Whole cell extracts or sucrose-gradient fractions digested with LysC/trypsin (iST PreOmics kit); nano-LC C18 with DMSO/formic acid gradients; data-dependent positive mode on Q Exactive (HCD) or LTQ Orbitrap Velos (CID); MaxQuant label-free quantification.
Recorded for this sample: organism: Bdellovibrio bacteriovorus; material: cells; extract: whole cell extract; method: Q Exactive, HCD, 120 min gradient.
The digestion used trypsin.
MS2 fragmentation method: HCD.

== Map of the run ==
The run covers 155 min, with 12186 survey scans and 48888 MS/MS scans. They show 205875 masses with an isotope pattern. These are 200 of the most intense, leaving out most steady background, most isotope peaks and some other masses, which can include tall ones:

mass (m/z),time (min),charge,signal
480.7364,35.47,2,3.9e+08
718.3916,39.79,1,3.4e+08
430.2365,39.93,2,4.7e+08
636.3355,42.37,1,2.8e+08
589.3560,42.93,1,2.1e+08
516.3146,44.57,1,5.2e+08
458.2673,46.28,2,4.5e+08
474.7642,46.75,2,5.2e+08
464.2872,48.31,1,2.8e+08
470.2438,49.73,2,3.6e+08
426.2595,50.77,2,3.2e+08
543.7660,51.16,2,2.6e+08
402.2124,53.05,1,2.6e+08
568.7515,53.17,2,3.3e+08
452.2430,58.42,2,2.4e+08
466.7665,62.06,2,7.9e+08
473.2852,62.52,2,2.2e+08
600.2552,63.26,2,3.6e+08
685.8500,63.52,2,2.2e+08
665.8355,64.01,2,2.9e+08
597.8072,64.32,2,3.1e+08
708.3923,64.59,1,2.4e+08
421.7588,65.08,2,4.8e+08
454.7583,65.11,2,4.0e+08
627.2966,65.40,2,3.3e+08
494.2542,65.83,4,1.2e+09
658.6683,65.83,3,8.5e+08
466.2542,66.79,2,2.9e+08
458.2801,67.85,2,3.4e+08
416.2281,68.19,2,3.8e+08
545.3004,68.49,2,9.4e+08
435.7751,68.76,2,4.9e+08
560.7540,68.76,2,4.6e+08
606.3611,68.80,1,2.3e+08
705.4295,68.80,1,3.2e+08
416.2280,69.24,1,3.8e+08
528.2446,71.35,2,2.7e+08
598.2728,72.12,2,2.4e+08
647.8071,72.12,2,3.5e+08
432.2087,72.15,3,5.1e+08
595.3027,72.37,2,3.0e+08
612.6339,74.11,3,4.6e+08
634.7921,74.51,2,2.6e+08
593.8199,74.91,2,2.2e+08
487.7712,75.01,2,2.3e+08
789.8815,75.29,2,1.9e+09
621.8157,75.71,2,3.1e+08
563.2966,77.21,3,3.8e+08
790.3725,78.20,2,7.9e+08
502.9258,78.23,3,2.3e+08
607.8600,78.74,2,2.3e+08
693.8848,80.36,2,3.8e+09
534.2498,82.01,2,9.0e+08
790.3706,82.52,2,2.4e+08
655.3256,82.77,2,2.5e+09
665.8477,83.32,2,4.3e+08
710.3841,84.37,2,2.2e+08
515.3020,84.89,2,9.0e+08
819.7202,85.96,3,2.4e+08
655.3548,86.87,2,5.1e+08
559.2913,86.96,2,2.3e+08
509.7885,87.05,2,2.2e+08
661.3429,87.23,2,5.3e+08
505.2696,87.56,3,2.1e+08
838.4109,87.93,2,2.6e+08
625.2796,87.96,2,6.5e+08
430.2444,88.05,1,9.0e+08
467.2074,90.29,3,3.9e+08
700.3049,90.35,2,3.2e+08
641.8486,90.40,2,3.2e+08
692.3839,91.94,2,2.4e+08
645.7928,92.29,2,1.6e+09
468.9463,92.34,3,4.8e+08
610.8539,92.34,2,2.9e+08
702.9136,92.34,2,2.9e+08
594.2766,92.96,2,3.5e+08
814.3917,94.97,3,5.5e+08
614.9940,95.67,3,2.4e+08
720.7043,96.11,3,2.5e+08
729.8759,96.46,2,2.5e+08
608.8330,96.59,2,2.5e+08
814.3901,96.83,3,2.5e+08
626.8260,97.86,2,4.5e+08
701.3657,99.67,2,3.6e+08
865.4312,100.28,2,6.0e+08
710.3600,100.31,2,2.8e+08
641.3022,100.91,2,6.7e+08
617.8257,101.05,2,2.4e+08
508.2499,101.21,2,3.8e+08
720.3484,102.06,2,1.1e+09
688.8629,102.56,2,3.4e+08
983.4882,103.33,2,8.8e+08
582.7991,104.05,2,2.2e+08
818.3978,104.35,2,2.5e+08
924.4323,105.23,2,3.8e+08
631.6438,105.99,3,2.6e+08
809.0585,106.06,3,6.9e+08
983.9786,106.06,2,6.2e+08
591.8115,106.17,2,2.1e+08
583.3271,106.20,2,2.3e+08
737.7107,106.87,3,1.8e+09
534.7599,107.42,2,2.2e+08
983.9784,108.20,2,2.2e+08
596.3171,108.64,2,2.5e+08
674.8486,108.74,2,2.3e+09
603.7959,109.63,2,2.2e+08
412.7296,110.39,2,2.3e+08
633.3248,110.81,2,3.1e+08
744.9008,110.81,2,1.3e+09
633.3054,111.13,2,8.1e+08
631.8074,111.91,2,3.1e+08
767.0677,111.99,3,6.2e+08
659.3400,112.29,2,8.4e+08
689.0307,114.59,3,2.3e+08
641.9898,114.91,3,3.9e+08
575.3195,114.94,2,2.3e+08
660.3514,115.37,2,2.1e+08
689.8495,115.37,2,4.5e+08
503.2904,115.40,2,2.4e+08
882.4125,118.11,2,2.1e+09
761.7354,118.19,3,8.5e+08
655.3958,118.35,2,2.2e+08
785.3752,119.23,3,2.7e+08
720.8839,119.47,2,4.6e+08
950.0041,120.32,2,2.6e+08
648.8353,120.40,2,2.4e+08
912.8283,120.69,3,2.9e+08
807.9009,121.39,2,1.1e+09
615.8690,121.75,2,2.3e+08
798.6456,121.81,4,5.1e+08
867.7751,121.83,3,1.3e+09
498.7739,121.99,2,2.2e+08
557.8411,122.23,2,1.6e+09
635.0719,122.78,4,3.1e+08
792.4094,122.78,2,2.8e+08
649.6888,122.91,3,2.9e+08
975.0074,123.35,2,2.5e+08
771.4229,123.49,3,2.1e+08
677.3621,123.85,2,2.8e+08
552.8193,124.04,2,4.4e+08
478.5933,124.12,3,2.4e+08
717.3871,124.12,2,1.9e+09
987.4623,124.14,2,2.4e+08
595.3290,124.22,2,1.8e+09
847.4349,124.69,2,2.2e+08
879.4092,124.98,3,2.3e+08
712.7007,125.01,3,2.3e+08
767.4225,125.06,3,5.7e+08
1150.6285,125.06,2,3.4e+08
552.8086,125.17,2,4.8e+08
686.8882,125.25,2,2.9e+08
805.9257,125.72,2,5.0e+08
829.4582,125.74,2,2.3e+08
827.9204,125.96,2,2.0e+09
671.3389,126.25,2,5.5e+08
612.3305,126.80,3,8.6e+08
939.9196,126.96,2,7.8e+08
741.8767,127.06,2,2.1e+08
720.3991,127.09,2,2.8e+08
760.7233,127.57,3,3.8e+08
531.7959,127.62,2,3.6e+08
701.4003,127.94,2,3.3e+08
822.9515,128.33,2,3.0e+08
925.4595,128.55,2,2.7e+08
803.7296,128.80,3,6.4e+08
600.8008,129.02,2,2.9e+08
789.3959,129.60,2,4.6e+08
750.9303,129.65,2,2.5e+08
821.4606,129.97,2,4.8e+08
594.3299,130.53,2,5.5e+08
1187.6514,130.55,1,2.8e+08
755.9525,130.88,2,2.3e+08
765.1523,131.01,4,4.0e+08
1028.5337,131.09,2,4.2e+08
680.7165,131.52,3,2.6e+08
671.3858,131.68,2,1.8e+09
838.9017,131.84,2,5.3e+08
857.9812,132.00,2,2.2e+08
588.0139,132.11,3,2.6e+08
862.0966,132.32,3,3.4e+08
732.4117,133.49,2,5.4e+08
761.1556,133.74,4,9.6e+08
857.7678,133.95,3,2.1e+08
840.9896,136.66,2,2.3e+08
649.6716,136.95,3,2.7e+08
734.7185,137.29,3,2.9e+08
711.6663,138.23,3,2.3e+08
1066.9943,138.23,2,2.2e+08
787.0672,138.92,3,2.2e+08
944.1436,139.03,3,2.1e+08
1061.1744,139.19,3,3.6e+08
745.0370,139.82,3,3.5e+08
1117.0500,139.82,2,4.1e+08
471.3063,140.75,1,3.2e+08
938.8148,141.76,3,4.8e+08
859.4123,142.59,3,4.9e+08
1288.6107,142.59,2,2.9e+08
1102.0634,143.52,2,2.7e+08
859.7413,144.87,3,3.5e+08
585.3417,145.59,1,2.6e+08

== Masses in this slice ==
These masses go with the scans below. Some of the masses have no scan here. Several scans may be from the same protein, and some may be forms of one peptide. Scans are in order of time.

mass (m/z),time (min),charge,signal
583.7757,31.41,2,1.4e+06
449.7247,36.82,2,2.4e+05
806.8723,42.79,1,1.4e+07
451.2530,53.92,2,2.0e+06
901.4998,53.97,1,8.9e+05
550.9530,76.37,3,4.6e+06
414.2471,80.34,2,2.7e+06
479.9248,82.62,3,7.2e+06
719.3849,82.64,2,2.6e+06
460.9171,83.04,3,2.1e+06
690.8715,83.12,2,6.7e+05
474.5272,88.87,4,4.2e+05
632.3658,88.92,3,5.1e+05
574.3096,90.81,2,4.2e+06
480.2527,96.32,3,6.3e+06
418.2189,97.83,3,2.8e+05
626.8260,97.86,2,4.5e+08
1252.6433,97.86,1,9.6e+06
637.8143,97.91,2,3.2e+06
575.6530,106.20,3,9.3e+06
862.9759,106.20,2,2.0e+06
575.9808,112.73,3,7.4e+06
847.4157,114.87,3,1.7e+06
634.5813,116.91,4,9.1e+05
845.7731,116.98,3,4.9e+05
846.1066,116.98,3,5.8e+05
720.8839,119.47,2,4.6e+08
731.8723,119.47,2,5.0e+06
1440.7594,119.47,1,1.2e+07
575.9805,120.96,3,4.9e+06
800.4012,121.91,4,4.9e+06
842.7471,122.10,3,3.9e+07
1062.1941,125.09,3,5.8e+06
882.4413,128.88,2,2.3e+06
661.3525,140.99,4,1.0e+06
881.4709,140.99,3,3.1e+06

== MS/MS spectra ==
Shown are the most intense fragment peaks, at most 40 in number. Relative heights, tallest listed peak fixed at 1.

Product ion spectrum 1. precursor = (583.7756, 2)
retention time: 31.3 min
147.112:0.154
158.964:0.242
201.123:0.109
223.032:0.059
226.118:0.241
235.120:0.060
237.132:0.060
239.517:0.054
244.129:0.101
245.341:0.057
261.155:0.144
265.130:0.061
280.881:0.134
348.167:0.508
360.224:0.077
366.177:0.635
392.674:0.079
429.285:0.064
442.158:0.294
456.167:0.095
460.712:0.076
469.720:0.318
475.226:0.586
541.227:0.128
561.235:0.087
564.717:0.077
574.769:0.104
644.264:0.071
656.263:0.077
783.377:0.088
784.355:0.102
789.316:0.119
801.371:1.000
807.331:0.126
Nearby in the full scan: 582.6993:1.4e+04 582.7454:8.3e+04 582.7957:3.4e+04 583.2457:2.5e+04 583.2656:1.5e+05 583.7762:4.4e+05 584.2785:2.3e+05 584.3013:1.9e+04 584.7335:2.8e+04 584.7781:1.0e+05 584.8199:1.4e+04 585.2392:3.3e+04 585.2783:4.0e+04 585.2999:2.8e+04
Best candidate: DIHPNDDVNK
Estimated probability: 0.65
Alternative assignments: EVHPNDDVNK (confidence 0.20)
Fragment annotation (first sequence): 147.112: y1, 201.123: a2, 235.120: int(HP), 244.129: y2-NH3, 261.155: y2, 348.167: b3-H2O, 360.224: y3, 366.177: b3, 392.674: y7-NH3^2, 442.158: int(PNDD), 460.712: y8-H2O^2, 469.720: y8^2, 541.227: int(PNDDV), 574.769: p-H2O^2, 783.377: y7-H2O, 784.355: y7-NH3, 789.316: b7-H2O, 801.371: y7, 807.331: b7

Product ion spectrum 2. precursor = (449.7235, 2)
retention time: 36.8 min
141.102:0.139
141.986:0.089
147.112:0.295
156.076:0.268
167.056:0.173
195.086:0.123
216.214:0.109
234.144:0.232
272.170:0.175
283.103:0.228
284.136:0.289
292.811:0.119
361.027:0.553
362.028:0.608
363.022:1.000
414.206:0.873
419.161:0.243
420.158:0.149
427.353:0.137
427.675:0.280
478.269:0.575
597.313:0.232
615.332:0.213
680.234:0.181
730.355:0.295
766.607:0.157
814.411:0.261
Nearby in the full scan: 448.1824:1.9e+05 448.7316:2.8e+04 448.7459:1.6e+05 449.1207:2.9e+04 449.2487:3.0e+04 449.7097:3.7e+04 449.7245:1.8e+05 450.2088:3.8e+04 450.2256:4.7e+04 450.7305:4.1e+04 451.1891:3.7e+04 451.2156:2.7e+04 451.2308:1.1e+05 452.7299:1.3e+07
Best candidate: APDHPFSK
Estimated probability: 0.95
Alternative assignments: none in contention
From: histidine kinase (Bd3428, Q6MHV6)
Fragment annotation: 141.102: a2, 147.112: y1, 234.144: y2, 414.206: y7^2, 478.269: y4, 597.313: y5-H2O, 615.332: y5, 730.355: y6

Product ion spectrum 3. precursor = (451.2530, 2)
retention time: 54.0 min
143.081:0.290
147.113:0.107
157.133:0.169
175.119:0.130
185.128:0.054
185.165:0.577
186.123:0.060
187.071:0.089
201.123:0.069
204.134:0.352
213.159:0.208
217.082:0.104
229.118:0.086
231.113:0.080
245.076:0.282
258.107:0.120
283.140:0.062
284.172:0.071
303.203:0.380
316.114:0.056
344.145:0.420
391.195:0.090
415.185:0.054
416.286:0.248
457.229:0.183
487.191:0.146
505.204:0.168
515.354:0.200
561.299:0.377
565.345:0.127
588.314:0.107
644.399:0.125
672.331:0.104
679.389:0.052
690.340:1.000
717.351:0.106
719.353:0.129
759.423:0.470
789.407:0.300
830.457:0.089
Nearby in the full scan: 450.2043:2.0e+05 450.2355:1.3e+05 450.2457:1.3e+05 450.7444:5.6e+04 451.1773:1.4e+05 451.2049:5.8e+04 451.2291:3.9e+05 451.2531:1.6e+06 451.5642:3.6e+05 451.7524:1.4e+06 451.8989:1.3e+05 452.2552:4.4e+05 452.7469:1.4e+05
Best candidate: AADEVIVGK
Estimated probability: 0.99
Alternative assignments: none in contention
From: Fumarate hydratase class II (fumC, Q6MNE0)
Fragment annotation: 143.081: b2, 147.113: y1, 186.123: y2-H2O, 204.134: y2, 258.107: b3, 303.203: y3, 316.114: int(ADE), 344.145: int(DEV), 415.185: int(ADEV), 416.286: y4, 457.229: int(DEVI), 515.354: y5, 644.399: y6, 759.423: y7, 830.457: y8

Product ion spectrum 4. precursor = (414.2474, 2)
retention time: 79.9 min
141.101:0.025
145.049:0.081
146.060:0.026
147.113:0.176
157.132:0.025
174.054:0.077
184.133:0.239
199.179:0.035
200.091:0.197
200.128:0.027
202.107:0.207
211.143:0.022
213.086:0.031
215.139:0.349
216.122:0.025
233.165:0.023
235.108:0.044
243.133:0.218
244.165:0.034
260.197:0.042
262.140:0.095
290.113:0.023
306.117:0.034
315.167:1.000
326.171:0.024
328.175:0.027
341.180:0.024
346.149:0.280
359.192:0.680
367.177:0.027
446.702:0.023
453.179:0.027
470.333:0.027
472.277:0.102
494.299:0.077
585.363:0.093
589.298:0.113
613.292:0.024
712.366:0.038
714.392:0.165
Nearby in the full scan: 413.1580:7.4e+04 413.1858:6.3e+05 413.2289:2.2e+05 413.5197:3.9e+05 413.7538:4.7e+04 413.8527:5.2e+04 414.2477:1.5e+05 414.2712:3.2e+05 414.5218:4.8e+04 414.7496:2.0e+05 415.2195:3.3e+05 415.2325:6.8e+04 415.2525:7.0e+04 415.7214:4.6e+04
Best candidate: LEILPDK
Estimated probability: 0.95
Alternative assignments: none in contention
From: histidine kinase (Bd3428, Q6MHV6)
Fragment annotation: 147.113: y1, 215.139: a2, 243.133: b2, 262.140: y2, 326.171: int(LPD), 341.180: y3-H2O, 359.192: y3, 472.277: y4, 585.363: y5, 714.392: y6

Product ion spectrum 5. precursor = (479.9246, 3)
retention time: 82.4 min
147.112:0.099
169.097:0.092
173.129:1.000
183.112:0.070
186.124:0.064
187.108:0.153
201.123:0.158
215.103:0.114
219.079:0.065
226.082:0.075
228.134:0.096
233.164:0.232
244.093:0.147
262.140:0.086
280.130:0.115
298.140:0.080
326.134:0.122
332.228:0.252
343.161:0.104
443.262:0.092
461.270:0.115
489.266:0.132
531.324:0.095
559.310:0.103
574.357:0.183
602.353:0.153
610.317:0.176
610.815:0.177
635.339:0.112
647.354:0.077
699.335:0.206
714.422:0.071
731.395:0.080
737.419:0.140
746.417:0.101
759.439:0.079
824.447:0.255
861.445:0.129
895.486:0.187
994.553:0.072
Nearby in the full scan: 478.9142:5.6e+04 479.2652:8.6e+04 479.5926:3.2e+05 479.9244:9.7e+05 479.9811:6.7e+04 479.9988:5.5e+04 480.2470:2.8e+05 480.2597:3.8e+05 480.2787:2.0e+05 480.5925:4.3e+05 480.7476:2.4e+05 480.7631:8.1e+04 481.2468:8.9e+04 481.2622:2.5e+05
Best candidate: TVQDVASYLEK[+57.0215]K
Estimated probability: 0.80
Alternative assignments: TVQDVASYLEKK[+57.0215] (confidence 0.05)
From: Acyl carrier protein (acpP, Q6MLJ8)
Fragment annotation (first sequence): 147.112: y1, 173.129: a2, 183.112: b2-H2O, 187.108: int(DV-CO), 201.123: b2, 215.103: int(DV), 228.134: int(VQ), 244.093: int(QD), 332.228: y2, 343.161: int(VQD), 443.262: y3-H2O, 461.270: y3, 489.266: y8-NH3^2, 574.357: y4, 610.317: y10-H2O^2, 610.815: y10-NH3^2, 737.419: y5, 824.447: y6, 895.486: y7, 994.553: y8

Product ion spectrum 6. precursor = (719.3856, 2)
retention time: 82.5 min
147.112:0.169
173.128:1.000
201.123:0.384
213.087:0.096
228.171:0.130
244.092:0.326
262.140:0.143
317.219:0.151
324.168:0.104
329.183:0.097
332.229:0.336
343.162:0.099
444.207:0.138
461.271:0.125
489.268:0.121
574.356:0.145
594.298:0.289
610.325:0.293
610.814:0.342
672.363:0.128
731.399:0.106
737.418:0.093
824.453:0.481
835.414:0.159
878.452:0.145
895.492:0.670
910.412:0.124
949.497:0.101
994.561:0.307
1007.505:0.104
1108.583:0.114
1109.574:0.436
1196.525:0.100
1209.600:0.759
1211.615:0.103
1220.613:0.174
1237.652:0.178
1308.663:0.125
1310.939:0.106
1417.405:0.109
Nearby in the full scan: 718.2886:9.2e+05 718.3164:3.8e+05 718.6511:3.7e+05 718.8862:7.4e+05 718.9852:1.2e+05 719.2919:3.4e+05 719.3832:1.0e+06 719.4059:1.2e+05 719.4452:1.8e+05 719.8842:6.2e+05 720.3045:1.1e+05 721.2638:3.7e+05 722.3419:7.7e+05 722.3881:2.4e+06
Best candidate: TVQDVASYLEK[+57.0215]K
Estimated probability: 0.75
Alternative assignments: none in contention
From: Acyl carrier protein (acpP, Q6MLJ8), if the peptide is right
Fragment annotation: 147.112: y1, 173.128: a2, 201.123: b2, 244.092: int(QD), 329.183: b3, 332.229: y2, 343.162: int(VQD), 444.207: b4, 461.271: y3, 489.268: y8-NH3^2, 574.356: y4, 610.325: y10-H2O^2, 610.814: y10-NH3^2, 737.418: y5, 824.453: y6, 878.452: y7-NH3, 895.492: y7, 994.561: y8, 1109.574: y9, 1220.613: y10-NH3, 1237.652: y10

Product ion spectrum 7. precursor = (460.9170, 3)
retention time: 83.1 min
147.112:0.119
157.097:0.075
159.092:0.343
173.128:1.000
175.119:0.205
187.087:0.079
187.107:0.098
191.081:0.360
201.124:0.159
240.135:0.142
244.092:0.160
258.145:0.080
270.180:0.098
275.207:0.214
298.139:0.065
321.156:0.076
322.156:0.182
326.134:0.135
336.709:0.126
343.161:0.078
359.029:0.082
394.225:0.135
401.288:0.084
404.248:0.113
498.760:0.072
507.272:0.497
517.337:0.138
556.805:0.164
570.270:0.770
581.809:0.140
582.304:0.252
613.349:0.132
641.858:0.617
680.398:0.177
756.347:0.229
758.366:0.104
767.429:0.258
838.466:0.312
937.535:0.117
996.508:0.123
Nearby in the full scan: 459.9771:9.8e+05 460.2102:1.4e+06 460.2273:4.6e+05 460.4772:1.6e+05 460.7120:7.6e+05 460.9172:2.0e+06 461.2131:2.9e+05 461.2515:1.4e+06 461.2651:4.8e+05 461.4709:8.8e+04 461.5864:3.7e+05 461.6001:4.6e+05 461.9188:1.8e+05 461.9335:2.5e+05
Best candidate: TVQDVASYLEKK
Estimated probability: 0.99
Alternative assignments: none in contention
From: Acyl carrier protein (acpP, Q6MLJ8)
Fragment annotation: 147.112: y1, 173.128: a2, 201.124: b2, 240.135: int(VAS-H2O), 258.145: int(VAS), 275.207: y2, 343.161: int(VQD), 404.248: y3, 517.337: y4, 581.809: y10-H2O^2, 582.304: y10-NH3^2, 680.398: y5, 767.429: y6, 838.466: y7, 937.535: y8

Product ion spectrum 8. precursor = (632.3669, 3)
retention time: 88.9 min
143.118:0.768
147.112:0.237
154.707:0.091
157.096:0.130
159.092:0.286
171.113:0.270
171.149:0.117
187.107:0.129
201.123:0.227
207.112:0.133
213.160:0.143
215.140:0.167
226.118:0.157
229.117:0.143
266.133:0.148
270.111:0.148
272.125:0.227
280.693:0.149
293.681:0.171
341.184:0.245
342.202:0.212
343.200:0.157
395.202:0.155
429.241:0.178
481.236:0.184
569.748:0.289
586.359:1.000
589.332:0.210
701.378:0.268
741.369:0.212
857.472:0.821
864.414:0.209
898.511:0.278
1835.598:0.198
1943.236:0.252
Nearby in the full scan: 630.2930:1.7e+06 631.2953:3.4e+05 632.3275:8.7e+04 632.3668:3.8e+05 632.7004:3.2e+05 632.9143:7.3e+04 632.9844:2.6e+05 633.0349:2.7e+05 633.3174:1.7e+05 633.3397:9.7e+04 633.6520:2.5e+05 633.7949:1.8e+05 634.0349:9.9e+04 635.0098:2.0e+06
Best candidate: VKDIIVEQLGVDPDKVK
Estimated probability: 0.90
Alternative assignments: none in contention
From: Acyl carrier protein (acpP, Q6MLJ8)
Fragment annotation: 147.112: y1, 272.125: int(GVD), 293.681: y5^2, 341.184: int(PDK), 342.202: int(DII), 343.200: b3, 429.241: y8^2, 586.359: y5, 701.378: y6, 857.472: y8, 898.511: y16^2

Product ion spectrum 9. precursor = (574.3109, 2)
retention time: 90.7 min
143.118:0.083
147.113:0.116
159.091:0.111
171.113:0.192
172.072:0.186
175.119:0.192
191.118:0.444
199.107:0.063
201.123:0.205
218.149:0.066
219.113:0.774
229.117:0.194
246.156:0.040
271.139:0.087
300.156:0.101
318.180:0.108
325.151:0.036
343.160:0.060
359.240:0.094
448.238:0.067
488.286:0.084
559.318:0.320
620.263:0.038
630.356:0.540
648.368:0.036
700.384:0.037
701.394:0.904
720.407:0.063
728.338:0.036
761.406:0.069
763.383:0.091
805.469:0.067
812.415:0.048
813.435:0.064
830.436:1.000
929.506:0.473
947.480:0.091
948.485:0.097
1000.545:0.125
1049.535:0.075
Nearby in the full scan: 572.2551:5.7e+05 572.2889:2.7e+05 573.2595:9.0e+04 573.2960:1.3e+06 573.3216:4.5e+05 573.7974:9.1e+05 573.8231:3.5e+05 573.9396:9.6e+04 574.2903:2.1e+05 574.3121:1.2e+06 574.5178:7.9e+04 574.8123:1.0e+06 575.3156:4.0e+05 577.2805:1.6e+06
Best candidate: FAVEAAAEIAR
Estimated probability: 0.99
Alternative assignments: none in contention
From: Fumarate hydratase class II (fumC, Q6MNE0)
Fragment annotation: 143.118: int(AV-CO), 171.113: int(AV), 175.119: y1, 191.118: a2, 201.123: int(VE-CO), 219.113: b2, 229.117: int(VE), 246.156: y2, 300.156: int(AVE), 318.180: b3, 343.160: int(EAAA), 359.240: y3, 488.286: y4, 559.318: y5, 630.356: y6, 701.394: y7, 830.436: y8, 929.506: y9, 1000.545: y10

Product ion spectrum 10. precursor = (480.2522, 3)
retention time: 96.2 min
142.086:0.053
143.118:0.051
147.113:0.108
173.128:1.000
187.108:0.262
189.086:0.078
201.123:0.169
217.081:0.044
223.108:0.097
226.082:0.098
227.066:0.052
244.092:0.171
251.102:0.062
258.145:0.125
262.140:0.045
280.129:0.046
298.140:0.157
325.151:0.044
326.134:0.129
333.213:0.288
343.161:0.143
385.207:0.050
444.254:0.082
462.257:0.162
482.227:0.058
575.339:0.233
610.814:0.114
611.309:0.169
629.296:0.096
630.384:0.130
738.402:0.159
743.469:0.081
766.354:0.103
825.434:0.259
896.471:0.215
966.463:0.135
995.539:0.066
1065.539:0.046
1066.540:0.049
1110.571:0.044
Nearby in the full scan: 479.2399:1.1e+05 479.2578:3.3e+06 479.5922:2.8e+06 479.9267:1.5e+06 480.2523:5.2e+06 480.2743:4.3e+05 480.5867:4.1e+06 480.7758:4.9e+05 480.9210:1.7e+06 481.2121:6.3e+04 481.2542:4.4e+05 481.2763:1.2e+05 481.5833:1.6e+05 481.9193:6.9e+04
Against scan 7, the neutral mass is about 58.01 Da heavier. Shared peaks include scan 7's b2 and y1. Shifted by that mass: that scan's y2 to 333.213, y3 to 462.257, y4 to 575.339, y5 to 738.402, y6 to 825.434.
Best candidate: TVQDVASYLEK[+58.0055]K
Estimated probability: 0.75
Alternative assignments: none in contention
From: Acyl carrier protein (acpP, Q6MLJ8), if the peptide is right
Fragment annotation: 147.113: y1, 173.128: a2, 201.123: b2, 223.108: int(SY-CO), 244.092: int(QD), 251.102: int(SY), 258.145: int(VAS), 333.213: y2, 343.161: int(VQD), 462.257: y3, 575.339: y4, 610.814: y10-H2O^2, 611.309: y10-NH3^2, 738.402: y5, 825.434: y6, 896.471: y7, 995.539: y8, 1110.571: y9

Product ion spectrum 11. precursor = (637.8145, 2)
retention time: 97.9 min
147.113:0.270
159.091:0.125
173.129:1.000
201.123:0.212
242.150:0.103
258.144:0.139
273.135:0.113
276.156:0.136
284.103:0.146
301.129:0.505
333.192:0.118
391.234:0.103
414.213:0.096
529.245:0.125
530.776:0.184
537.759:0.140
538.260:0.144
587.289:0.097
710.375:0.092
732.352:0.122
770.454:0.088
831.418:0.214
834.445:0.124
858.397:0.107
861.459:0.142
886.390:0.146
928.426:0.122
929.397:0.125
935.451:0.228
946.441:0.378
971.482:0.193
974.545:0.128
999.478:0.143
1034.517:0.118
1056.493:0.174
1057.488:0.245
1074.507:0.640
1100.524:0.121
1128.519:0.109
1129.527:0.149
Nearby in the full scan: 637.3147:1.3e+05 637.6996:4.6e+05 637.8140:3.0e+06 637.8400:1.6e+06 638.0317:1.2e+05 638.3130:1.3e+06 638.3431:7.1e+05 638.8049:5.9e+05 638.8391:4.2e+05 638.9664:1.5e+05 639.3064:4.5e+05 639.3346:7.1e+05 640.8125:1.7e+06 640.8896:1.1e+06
Best candidate: TVQDVASYLEK and a sodium ion in place of a proton (+21.982 Da), position not fixed by the fragments
Estimated probability: 0.90
Alternative assignments: none in contention
From: Acyl carrier protein (acpP, Q6MLJ8)
Fragment annotation: 147.113: y1, 173.129: a2, 201.123: b2, 258.144: y2-H2O, 276.156: y2, 529.245: y9-NH3^2, 537.759: y9^2, 538.260: y9^2 M+1, 587.289: y10^2, 710.375: y6, 858.397: a8, 886.390: b8, 946.441: y8, 971.482: a9, 999.478: b9, 1056.493: y9-H2O, 1057.488: y9-NH3, 1074.507: y9, 1100.524: a10, 1128.519: b10, 1129.527: b10 M+1

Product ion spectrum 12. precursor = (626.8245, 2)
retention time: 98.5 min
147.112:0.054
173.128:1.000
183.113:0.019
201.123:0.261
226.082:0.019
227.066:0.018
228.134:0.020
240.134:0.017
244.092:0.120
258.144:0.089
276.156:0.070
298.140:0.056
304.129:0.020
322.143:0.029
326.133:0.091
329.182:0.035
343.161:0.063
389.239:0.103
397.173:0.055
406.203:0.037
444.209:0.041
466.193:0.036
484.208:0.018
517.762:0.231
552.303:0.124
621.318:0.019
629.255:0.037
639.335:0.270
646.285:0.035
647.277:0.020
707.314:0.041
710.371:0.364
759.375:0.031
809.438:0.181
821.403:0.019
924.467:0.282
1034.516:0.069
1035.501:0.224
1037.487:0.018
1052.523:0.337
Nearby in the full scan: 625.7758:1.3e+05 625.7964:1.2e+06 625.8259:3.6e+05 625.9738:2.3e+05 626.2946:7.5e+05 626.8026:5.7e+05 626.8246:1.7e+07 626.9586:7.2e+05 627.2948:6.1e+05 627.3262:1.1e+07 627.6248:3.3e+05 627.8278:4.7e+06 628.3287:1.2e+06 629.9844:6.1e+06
Compared with scan 11, the neutral mass is about 21.98 Da lighter. Shared peaks include that scan's b2, y1, y2 and y6. Moved by the same mass: scan 11's y8 to 924.467, y9 to 1052.523.
Best candidate: TVQDVASYLEK
Estimated probability: 0.99
Alternative assignments: none in contention
From: Acyl carrier protein (acpP, Q6MLJ8)
Fragment annotation: 147.112: y1, 173.128: a2, 183.113: b2-H2O, 201.123: b2, 228.134: int(VQ), 244.092: int(QD), 258.144: y2-H2O, 276.156: y2, 329.182: b3, 343.161: int(VQD), 389.239: y3, 444.209: b4, 517.762: y9-H2O^2, 552.303: y4, 621.318: y5-H2O, 639.335: y5, 710.371: y6, 809.438: y7, 924.467: y8, 1034.516: y9-H2O, 1035.501: y9-NH3, 1052.523: y9

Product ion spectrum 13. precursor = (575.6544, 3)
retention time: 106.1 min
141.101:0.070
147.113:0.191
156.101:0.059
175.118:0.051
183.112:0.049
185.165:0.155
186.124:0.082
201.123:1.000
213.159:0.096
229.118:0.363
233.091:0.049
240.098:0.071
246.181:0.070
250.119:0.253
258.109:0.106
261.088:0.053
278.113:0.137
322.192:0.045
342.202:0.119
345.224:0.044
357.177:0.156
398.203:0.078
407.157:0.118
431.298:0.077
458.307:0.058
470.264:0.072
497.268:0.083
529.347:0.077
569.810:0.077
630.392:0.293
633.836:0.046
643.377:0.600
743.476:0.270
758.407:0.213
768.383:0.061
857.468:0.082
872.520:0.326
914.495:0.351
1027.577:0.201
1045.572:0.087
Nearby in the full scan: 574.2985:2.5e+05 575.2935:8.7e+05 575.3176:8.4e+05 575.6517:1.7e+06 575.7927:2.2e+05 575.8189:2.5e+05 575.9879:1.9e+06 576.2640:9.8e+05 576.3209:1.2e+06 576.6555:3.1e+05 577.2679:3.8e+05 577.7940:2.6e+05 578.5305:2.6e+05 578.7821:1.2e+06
Best candidate: DIIVEQLGVDPDK[+57.0215]VK
Estimated probability: 0.90
Alternative assignments: none in contention
From: Acyl carrier protein (acpP, Q6MLJ8)
Fragment annotation: 147.113: y1, 185.165: int(IV-CO), 201.123: a2, 213.159: int(IV), 229.118: b2, 240.098: int(EQ-H2O), 246.181: y2, 258.109: int(EQ), 322.192: y5^2, 342.202: b3, 357.177: int(VEQ), 398.203: int(PDK[+57.0215]), 431.298: y3, 470.264: int(IVEQ), 497.268: int(PDK[+57.0215]V), 569.810: y10-NH3^2, 633.836: y11-H2O^2, 643.377: y5, 758.407: y6, 857.468: y7, 914.495: y8, 1027.577: y9

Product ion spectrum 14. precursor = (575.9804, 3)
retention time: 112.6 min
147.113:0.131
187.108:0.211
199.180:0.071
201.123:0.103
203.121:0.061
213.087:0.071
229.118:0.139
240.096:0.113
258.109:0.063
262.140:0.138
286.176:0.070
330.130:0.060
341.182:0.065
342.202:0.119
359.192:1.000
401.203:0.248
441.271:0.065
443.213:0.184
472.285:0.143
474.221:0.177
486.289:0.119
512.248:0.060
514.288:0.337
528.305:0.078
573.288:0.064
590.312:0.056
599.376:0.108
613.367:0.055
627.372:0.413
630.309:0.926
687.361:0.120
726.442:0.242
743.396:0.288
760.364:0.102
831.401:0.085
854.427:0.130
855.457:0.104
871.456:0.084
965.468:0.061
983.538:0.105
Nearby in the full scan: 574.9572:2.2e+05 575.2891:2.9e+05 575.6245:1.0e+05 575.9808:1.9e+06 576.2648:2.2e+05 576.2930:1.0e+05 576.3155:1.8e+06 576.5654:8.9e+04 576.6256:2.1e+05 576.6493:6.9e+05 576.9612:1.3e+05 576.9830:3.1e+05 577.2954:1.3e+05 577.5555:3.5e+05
Best candidate: VK[+58.0055]DIIVEQLGVDPDK
Estimated probability: 0.70
Alternative assignments: none in contention
From: Acyl carrier protein (acpP, Q6MLJ8), if the peptide is right
Fragment annotation: 147.113: y1, 201.123: int(DI-CO), 213.087: int(DP), 229.118: int(DI), 240.096: int(EQ-H2O), 258.109: int(EQ), 262.140: y2, 286.176: b2, 341.182: y3-H2O, 342.202: int(DII), 359.192: y3, 401.203: b3, 441.271: int(DIIV), 474.221: y4, 486.289: a4, 514.288: b4, 528.305: int(K[+58.0055]DII), 573.288: y5, 599.376: a5, 627.372: b5, 630.309: y6, 726.442: b6, 743.396: y7, 854.427: y8-NH3, 871.456: y8, 983.538: b8

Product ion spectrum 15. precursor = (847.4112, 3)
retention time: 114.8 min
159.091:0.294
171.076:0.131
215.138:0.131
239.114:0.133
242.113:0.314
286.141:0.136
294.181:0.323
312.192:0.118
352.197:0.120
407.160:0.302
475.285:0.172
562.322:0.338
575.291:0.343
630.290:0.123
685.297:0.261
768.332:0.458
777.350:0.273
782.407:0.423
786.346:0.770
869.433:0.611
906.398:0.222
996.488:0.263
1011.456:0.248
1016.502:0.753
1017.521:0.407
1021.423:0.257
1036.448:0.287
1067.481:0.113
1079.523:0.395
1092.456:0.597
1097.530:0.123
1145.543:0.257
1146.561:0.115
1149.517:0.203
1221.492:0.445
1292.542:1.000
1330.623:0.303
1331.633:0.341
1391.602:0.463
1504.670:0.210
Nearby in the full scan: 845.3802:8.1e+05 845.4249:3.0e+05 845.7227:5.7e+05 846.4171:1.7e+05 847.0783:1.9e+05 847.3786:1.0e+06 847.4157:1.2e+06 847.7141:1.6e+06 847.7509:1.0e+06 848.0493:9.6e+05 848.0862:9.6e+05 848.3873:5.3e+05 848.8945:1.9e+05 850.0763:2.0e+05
Best candidate: THLM[+15.9949]DATPLTLGQEFSGYSTQVK
Estimated probability: 0.90
Alternative assignments: none in contention
From: Fumarate hydratase class II (fumC, Q6MNE0)
Fragment annotation: 215.138: int(LT), 239.114: b2, 294.181: int(TPL-H2O), 312.192: int(TPL), 352.197: b3, 475.285: y4, 562.322: y5, 685.297: b6, 768.332: b7-H2O, 782.407: y7, 786.346: b7, 869.433: y8, 996.488: b9, 1016.502: y9, 1079.523: b10-H2O, 1097.530: b10, 1145.543: y10, 1330.623: y12, 1331.633: y12 M+1

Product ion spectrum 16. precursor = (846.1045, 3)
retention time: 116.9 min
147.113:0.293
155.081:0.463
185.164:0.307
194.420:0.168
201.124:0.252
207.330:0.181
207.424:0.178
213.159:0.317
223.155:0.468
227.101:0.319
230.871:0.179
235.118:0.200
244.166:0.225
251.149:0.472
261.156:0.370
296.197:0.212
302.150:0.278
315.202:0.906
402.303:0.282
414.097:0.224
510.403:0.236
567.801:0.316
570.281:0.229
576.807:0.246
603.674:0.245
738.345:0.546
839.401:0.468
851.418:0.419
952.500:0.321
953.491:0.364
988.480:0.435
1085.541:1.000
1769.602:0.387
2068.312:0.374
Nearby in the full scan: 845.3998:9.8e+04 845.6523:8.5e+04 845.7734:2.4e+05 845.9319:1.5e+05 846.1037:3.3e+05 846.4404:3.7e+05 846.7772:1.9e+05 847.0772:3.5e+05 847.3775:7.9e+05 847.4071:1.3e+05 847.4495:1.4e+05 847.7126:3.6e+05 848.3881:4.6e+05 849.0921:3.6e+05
Best candidate: HLEQSLMLVTALNPHIGYDNAAK isolated at M+1
Estimated probability: 0.80
Alternative assignments: HLEQSLMLVTALN[+0.9840]PHIGYDNAAK (confidence 0.05)
From: Fumarate hydratase class II (fumC, Q6MNE0)
Fragment annotation (first sequence): 147.113: y1, 185.164: int(LV-CO), 201.124: y2-NH3, 213.159: int(LV), 223.155: a2, 235.118: int(PH), 251.149: b2, 567.801: b10-H2O^2, 576.807: b10^2, 738.345: y7, 839.401: b7, 851.418: y8, 952.500: b8, 988.480: y9, 1085.541: y10

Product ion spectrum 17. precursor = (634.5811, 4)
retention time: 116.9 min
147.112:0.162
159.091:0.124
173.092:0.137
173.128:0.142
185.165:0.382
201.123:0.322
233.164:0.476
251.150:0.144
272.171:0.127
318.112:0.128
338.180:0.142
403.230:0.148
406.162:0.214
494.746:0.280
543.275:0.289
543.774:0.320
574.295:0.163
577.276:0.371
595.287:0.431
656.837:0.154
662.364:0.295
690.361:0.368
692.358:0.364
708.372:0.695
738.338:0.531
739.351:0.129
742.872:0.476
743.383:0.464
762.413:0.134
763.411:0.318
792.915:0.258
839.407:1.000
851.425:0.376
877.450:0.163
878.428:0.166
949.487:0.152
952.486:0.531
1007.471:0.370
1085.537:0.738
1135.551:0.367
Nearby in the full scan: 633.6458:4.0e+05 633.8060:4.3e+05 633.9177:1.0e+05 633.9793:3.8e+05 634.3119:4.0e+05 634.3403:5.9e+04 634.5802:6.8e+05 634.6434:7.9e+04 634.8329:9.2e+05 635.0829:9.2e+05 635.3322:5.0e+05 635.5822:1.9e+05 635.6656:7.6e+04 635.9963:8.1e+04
Best candidate: HLEQSLMLVTALNPHIGYDNAAK
Estimated probability: 0.99
Alternative assignments: none in contention
From: Fumarate hydratase class II (fumC, Q6MNE0)
Fragment annotation: 147.112: y1, 173.092: int(TA), 201.123: y2-NH3, 251.150: b2, 403.230: y4, 494.746: y9^2, 543.275: y10^2, 543.774: y10^2 M+1, 577.276: b5-H2O, 595.287: b5, 656.837: y12^2, 690.361: b6-H2O, 692.358: y13^2, 708.372: b6, 738.338: y7, 742.872: y14^2, 839.407: b7, 851.425: y8, 952.486: b8, 1085.537: y10

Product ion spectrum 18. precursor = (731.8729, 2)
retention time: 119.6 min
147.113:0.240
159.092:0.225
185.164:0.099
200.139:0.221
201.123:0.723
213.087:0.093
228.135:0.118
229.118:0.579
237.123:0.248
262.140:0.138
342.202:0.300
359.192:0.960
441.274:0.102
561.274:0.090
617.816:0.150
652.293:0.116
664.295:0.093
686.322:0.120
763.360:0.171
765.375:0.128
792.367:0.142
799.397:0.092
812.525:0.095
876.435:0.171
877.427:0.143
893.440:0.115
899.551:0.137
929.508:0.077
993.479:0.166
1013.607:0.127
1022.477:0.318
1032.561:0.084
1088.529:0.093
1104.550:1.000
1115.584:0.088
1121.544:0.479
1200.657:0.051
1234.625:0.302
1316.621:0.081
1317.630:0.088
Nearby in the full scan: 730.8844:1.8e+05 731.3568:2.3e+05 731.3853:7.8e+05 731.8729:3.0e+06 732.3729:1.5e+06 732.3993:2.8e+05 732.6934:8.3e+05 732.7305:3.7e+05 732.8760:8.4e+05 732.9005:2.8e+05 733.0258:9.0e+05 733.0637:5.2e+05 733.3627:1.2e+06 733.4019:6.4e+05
Best candidate: no reliable match

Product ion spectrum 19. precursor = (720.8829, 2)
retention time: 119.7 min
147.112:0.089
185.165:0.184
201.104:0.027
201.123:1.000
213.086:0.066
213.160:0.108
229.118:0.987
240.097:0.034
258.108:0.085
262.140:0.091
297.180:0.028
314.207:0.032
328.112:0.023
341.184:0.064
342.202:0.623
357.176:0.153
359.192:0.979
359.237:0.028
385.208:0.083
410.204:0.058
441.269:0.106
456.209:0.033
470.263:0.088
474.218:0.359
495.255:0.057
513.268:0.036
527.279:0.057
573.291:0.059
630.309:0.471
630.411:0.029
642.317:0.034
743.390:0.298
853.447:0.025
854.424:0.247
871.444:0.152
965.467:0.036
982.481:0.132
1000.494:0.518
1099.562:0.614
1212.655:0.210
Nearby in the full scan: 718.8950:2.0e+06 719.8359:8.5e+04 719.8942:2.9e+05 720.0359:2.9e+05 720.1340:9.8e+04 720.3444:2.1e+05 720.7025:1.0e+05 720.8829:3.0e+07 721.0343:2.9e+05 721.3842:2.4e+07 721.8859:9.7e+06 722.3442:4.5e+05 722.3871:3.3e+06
Against scan 13, the neutral mass is about 284.19 Da lighter. Shared peaks include that scan's b2, b3 and y1. Moved by the same mass: scan 13's y5 to 359.192 (y3 here), y6 to 474.218 (y4 here), y7 to 573.291 (y5 here), y8 to 630.309 (y6 here), y9 to 743.390 (y7 here).
Best candidate: DIIVEQLGVDPDK
Estimated probability: 0.99
Alternative assignments: none in contention
From: Acyl carrier protein (acpP, Q6MLJ8)
Fragment annotation: 147.112: y1, 185.165: int(IV-CO), 201.123: a2, 213.086: int(DP), 213.160: int(IV), 229.118: b2, 240.097: int(EQ-H2O), 258.108: int(EQ), 262.140: y2, 314.207: a3, 328.112: int(DPD), 341.184: y3-H2O, 342.202: b3, 357.176: int(VEQ), 359.192: y3, 385.208: int(LGVD), 441.269: b4, 456.209: y4-H2O, 470.263: int(IVEQ), 474.218: y4, 573.291: y5, 630.309: y6, 743.390: y7, 853.447: y8-H2O, 854.424: y8-NH3, 871.444: y8, 982.481: y9-H2O, 1000.494: y9, 1099.562: y10, 1212.655: y11

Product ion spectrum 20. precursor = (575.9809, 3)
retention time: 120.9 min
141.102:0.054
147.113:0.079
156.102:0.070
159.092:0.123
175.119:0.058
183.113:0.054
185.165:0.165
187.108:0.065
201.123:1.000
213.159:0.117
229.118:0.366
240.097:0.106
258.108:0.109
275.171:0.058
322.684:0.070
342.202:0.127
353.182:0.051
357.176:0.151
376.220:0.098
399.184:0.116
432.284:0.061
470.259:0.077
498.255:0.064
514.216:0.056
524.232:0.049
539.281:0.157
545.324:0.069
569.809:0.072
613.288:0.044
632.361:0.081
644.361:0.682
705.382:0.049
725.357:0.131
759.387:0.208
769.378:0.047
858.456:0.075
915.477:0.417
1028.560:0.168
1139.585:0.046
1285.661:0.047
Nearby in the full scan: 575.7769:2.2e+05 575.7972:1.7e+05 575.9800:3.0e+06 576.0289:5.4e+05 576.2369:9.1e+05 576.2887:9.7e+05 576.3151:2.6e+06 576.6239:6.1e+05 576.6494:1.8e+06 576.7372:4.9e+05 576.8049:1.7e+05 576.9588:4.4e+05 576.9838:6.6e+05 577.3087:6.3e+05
Relative to scan 13, the neutral mass is about 0.98 Da heavier. Recurring here: scan 13's b2, b3 and y1. Shifted by that mass, divided by the ion's charge: scan 13's y3 to 432.284, y5 to 644.361, y5^2 to 322.684, y6 to 759.387, y7 to 858.456.
Best candidate: DIIVEQLGVDPDK[+58.0055]VK
Estimated probability: 0.65
Alternative assignments: DIIVEQLGVDPDKVK[+58.0055] (confidence 0.05)
From: Acyl carrier protein (acpP, Q6MLJ8), if the peptide is right
Fragment annotation (first sequence): 147.113: y1, 185.165: int(IV-CO), 201.123: a2, 213.159: int(IV), 229.118: b2, 240.097: int(EQ-H2O), 258.108: int(EQ), 322.684: y5^2, 342.202: b3, 357.176: int(VEQ), 399.184: int(PDK[+58.0055]), 432.284: y3, 470.259: int(IVEQ), 498.255: int(PDK[+58.0055]V), 514.216: int(DPDK[+58.0055]), 569.809: y10-H2O^2, 644.361: y5, 759.387: y6, 858.456: y7, 915.477: y8, 1028.560: y9, 1139.585: y10-NH3, 1285.661: y11

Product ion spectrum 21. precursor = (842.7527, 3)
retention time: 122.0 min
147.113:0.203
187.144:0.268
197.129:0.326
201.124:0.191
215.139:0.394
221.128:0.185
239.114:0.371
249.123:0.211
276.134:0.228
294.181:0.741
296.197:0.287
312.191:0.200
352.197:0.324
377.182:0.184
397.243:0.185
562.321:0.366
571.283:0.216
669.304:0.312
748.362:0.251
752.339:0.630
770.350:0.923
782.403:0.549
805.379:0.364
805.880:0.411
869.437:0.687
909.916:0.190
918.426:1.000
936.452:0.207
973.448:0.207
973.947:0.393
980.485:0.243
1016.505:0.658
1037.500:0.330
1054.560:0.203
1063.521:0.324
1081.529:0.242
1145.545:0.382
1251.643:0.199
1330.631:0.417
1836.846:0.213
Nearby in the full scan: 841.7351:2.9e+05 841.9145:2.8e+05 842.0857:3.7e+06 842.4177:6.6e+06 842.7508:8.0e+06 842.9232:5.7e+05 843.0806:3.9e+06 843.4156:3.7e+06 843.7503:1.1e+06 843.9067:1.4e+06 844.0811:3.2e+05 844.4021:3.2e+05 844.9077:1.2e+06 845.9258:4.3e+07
Best candidate: THLMDATPLTLGQEFSGYSTQVK isolated at M+2
Estimated probability: 0.99
Alternative assignments: none in contention
From: Fumarate hydratase class II (fumC, Q6MNE0)
Fragment annotation: 147.113: y1, 187.144: int(LT-CO), 197.129: int(LT-H2O), 215.139: int(LT), 239.114: b2, 294.181: int(TPL-H2O), 312.191: int(TPL), 352.197: b3, 562.321: y5, 669.304: b6, 752.339: b7-H2O, 770.350: b7, 782.403: y7, 869.437: y8, 973.448: b18-NH3^2, 973.947: b18-NH3^2 M+1, 980.485: b9, 1016.505: y9, 1063.521: b10-H2O, 1081.529: b10, 1145.545: y10, 1251.643: b12, 1330.631: y12

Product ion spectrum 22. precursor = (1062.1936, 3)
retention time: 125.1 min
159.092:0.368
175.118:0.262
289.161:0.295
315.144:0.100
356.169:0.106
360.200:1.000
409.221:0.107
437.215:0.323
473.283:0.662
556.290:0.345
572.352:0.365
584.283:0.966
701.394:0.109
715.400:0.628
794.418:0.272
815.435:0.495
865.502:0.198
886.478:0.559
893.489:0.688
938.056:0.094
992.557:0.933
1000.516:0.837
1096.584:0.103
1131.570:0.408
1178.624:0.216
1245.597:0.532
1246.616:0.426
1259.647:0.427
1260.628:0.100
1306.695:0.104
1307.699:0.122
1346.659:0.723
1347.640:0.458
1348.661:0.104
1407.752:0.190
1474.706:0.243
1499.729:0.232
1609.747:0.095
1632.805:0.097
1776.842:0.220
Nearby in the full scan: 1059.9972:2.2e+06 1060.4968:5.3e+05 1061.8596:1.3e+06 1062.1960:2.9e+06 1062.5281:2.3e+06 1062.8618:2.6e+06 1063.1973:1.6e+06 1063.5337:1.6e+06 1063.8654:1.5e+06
Best candidate: LDAHFPLVVWQTGSGTQTNMNANEVIANR isolated at M+1
Estimated probability: 0.99
Alternative assignments: none in contention
From: Fumarate hydratase class II (fumC, Q6MNE0)
Fragment annotation: 159.092: immonium W, 175.118: y1, 289.161: y2, 315.144: int(WQ), 356.169: int(AHF), 360.200: y3, 409.221: a4, 437.215: b4, 473.283: y4, 556.290: a5, 572.352: y5, 584.283: b5, 701.394: y6, 794.418: b7, 815.435: y7, 886.478: y8, 893.489: b8, 992.557: b9, 1000.516: y9, 1131.570: y10, 1178.624: b10, 1245.597: y11, 1306.695: b11, 1307.699: b11 M+1, 1346.659: y12, 1347.640: b25-NH3^2, 1407.752: b12, 1474.706: y13, 1776.842: y17

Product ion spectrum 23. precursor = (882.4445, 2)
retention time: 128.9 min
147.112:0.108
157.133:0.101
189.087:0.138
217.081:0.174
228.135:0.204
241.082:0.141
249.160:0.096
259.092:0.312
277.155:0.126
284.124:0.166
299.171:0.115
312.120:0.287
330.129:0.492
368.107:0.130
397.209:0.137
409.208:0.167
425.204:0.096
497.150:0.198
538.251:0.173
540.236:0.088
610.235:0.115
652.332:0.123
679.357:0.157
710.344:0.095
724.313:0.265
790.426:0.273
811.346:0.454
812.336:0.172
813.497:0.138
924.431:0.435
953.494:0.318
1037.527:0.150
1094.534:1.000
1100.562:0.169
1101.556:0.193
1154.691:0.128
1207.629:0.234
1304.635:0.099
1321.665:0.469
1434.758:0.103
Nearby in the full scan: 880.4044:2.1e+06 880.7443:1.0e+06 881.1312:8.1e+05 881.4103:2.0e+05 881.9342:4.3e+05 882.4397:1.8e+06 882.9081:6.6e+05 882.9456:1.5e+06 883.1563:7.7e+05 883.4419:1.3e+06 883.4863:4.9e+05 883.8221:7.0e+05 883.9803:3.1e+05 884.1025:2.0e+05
Best candidate: EEAINLGLLSGEEFDK
Estimated probability: 0.90
Alternative assignments: none in contention
From: Fumarate hydratase class II (fumC, Q6MNE0)
Fragment annotation: 147.112: y1, 228.135: int(IN), 241.082: b2-H2O, 259.092: b2, 299.171: int(AIN), 312.120: b3-H2O, 330.129: b3, 409.208: y3, 425.204: b4-H2O, 538.251: y4, 540.236: b5-NH3, 652.332: b6-H2O, 710.344: b7-NH3, 724.313: y6, 811.346: y7, 924.431: y8, 1037.527: y9, 1094.534: y10, 1207.629: y11, 1304.635: y12-NH3, 1321.665: y12, 1434.758: y13

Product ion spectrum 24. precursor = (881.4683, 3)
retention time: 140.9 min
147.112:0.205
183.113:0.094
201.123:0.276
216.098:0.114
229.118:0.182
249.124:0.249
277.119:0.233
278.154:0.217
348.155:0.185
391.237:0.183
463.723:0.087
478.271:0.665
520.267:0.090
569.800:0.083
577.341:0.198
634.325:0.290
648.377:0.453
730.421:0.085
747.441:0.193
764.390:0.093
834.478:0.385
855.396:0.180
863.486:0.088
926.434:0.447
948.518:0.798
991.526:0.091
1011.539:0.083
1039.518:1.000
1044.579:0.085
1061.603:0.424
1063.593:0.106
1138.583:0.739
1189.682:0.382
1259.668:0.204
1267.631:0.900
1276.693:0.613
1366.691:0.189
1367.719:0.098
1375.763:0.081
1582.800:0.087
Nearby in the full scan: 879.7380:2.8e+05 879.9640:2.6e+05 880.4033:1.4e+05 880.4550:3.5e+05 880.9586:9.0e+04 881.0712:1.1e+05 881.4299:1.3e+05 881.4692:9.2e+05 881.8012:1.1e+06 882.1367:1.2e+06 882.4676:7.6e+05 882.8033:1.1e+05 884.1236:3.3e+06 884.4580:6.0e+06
Best candidate: FEALAAHDALVEVSGALNSVAVSLMK
Estimated probability: 0.99
Alternative assignments: none in contention
From: Fumarate hydratase class II (fumC, Q6MNE0)
Fragment annotation: 147.112: y1, 183.113: int(SL-H2O), 201.123: int(SL), 216.098: int(SGA), 229.118: int(VE), 249.124: a2, 277.119: b2, 278.154: y2, 348.155: b3, 391.237: y3, 463.723: b9^2, 478.271: y4, 520.267: b10^2, 569.800: b11^2, 577.341: y5, 634.325: b12^2, 648.377: y6, 730.421: y7-NH3, 747.441: y7, 834.478: y8, 855.396: b8, 926.434: b9, 948.518: y9, 1011.539: y20-H2O^2, 1039.518: b10, 1044.579: y10-NH3, 1061.603: y10, 1138.583: b11, 1259.668: y13-NH3, 1267.631: b12, 1276.693: y13, 1366.691: b13, 1375.763: y14

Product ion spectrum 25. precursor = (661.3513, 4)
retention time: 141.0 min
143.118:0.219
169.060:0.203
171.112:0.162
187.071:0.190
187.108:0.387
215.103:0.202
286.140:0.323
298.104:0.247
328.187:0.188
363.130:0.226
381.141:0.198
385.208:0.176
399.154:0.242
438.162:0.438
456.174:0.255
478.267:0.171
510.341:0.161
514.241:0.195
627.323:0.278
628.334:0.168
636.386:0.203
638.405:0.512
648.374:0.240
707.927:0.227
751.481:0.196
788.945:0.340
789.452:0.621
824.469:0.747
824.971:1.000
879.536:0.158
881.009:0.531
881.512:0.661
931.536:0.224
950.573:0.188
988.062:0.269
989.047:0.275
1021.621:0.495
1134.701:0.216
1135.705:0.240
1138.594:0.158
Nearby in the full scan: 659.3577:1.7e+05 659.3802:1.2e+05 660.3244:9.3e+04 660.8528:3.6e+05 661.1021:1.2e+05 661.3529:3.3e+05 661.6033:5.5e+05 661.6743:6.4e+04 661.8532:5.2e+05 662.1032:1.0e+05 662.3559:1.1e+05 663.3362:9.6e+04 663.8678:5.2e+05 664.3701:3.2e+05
The same neutral mass as scan 24, at another charge and at about the same time. Shared peaks include that scan's b11, y4 and y6.
Best candidate: FEALAAHDALVEVSGALNSVAVSLMK
Estimated probability: 0.60
Alternative assignments: none in contention
From: Fumarate hydratase class II (fumC, Q6MNE0), if the peptide is right
Fragment annotation: 478.267: y4, 648.374: y6, 1138.594: b11

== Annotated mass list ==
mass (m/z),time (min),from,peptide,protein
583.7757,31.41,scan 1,DIHPNDDVNK (uncertain),-
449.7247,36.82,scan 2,APDHPFSK,histidine kinase (Q6MHV6)
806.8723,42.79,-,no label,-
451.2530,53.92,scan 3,AADEVIVGK,fumC
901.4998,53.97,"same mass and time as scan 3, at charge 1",AADEVIVGK,fumC
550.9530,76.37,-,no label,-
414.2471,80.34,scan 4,LEILPDK,histidine kinase (Q6MHV6)
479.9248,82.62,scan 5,TVQDVASYLEK[+57.0215]K (site uncertain),acpP
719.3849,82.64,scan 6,TVQDVASYLEK[+57.0215]K (uncertain),"acpP, if the peptide is right"
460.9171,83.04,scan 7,TVQDVASYLEKK,acpP
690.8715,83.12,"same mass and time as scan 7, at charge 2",TVQDVASYLEKK,acpP
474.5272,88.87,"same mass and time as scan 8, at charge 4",VKDIIVEQLGVDPDKVK,acpP
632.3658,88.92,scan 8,VKDIIVEQLGVDPDKVK,acpP
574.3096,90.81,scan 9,FAVEAAAEIAR,fumC
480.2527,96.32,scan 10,TVQDVASYLEK[+58.0055]K (uncertain),"acpP, if the peptide is right"
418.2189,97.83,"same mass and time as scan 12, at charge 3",TVQDVASYLEK,acpP
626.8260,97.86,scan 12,TVQDVASYLEK,acpP
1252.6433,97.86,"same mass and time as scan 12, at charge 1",TVQDVASYLEK,acpP
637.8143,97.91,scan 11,TVQDVASYLEK + a sodium ion in place of a proton (+21.982 Da) (site open),acpP
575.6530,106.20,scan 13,DIIVEQLGVDPDK[+57.0215]VK,acpP
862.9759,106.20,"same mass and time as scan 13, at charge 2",DIIVEQLGVDPDK[+57.0215]VK,acpP
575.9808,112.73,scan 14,VK[+58.0055]DIIVEQLGVDPDK (uncertain),"acpP, if the peptide is right"
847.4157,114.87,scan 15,THLM[+15.9949]DATPLTLGQEFSGYSTQVK,fumC
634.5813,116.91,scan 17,HLEQSLMLVTALNPHIGYDNAAK,fumC
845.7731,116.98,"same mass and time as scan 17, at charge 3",HLEQSLMLVTALNPHIGYDNAAK,fumC
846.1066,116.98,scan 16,HLEQSLMLVTALNPHIGYDNAAK isolated at M+1 (uncertain),fumC
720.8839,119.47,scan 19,DIIVEQLGVDPDK,acpP
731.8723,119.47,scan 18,no label,-
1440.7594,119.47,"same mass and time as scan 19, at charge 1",DIIVEQLGVDPDK,acpP
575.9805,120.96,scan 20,DIIVEQLGVDPDK[+58.0055]VK (uncertain),"acpP, if the peptide is right"
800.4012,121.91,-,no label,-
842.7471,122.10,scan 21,THLMDATPLTLGQEFSGYSTQVK isolated at M+2,fumC
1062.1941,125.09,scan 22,LDAHFPLVVWQTGSGTQTNMNANEVIANR isolated at M+1,fumC
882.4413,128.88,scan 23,EEAINLGLLSGEEFDK,fumC
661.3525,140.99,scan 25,FEALAAHDALVEVSGALNSVAVSLMK (uncertain),"fumC, if the peptide is right"
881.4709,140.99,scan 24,FEALAAHDALVEVSGALNSVAVSLMK,fumC

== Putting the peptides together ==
- Scans 2 and 4: 2 peptides of histidine kinase (Bd3428, Q6MHV6). These scans cover residues 245-252 and 590-596 of its 612 residues.
- Scans 3, 9, 15, 16, 17, 21, 22, 23 and 24: 7 peptides of Fumarate hydratase class II (fumC, Q6MNE0). These scans cover residues 79-116, 189-211, 244-254, 267-292, 403-425 and 439-454 of its 466 residues. Scan 25 may belong here too.
- Scans 5, 7, 8, 11, 12, 13 and 19: 5 peptides of Acyl carrier protein (acpP, Q6MLJ8). These scans cover residues 7-23 and 64-75 of its 78 residues. Scans 6, 10, 14 and 20 may belong here too.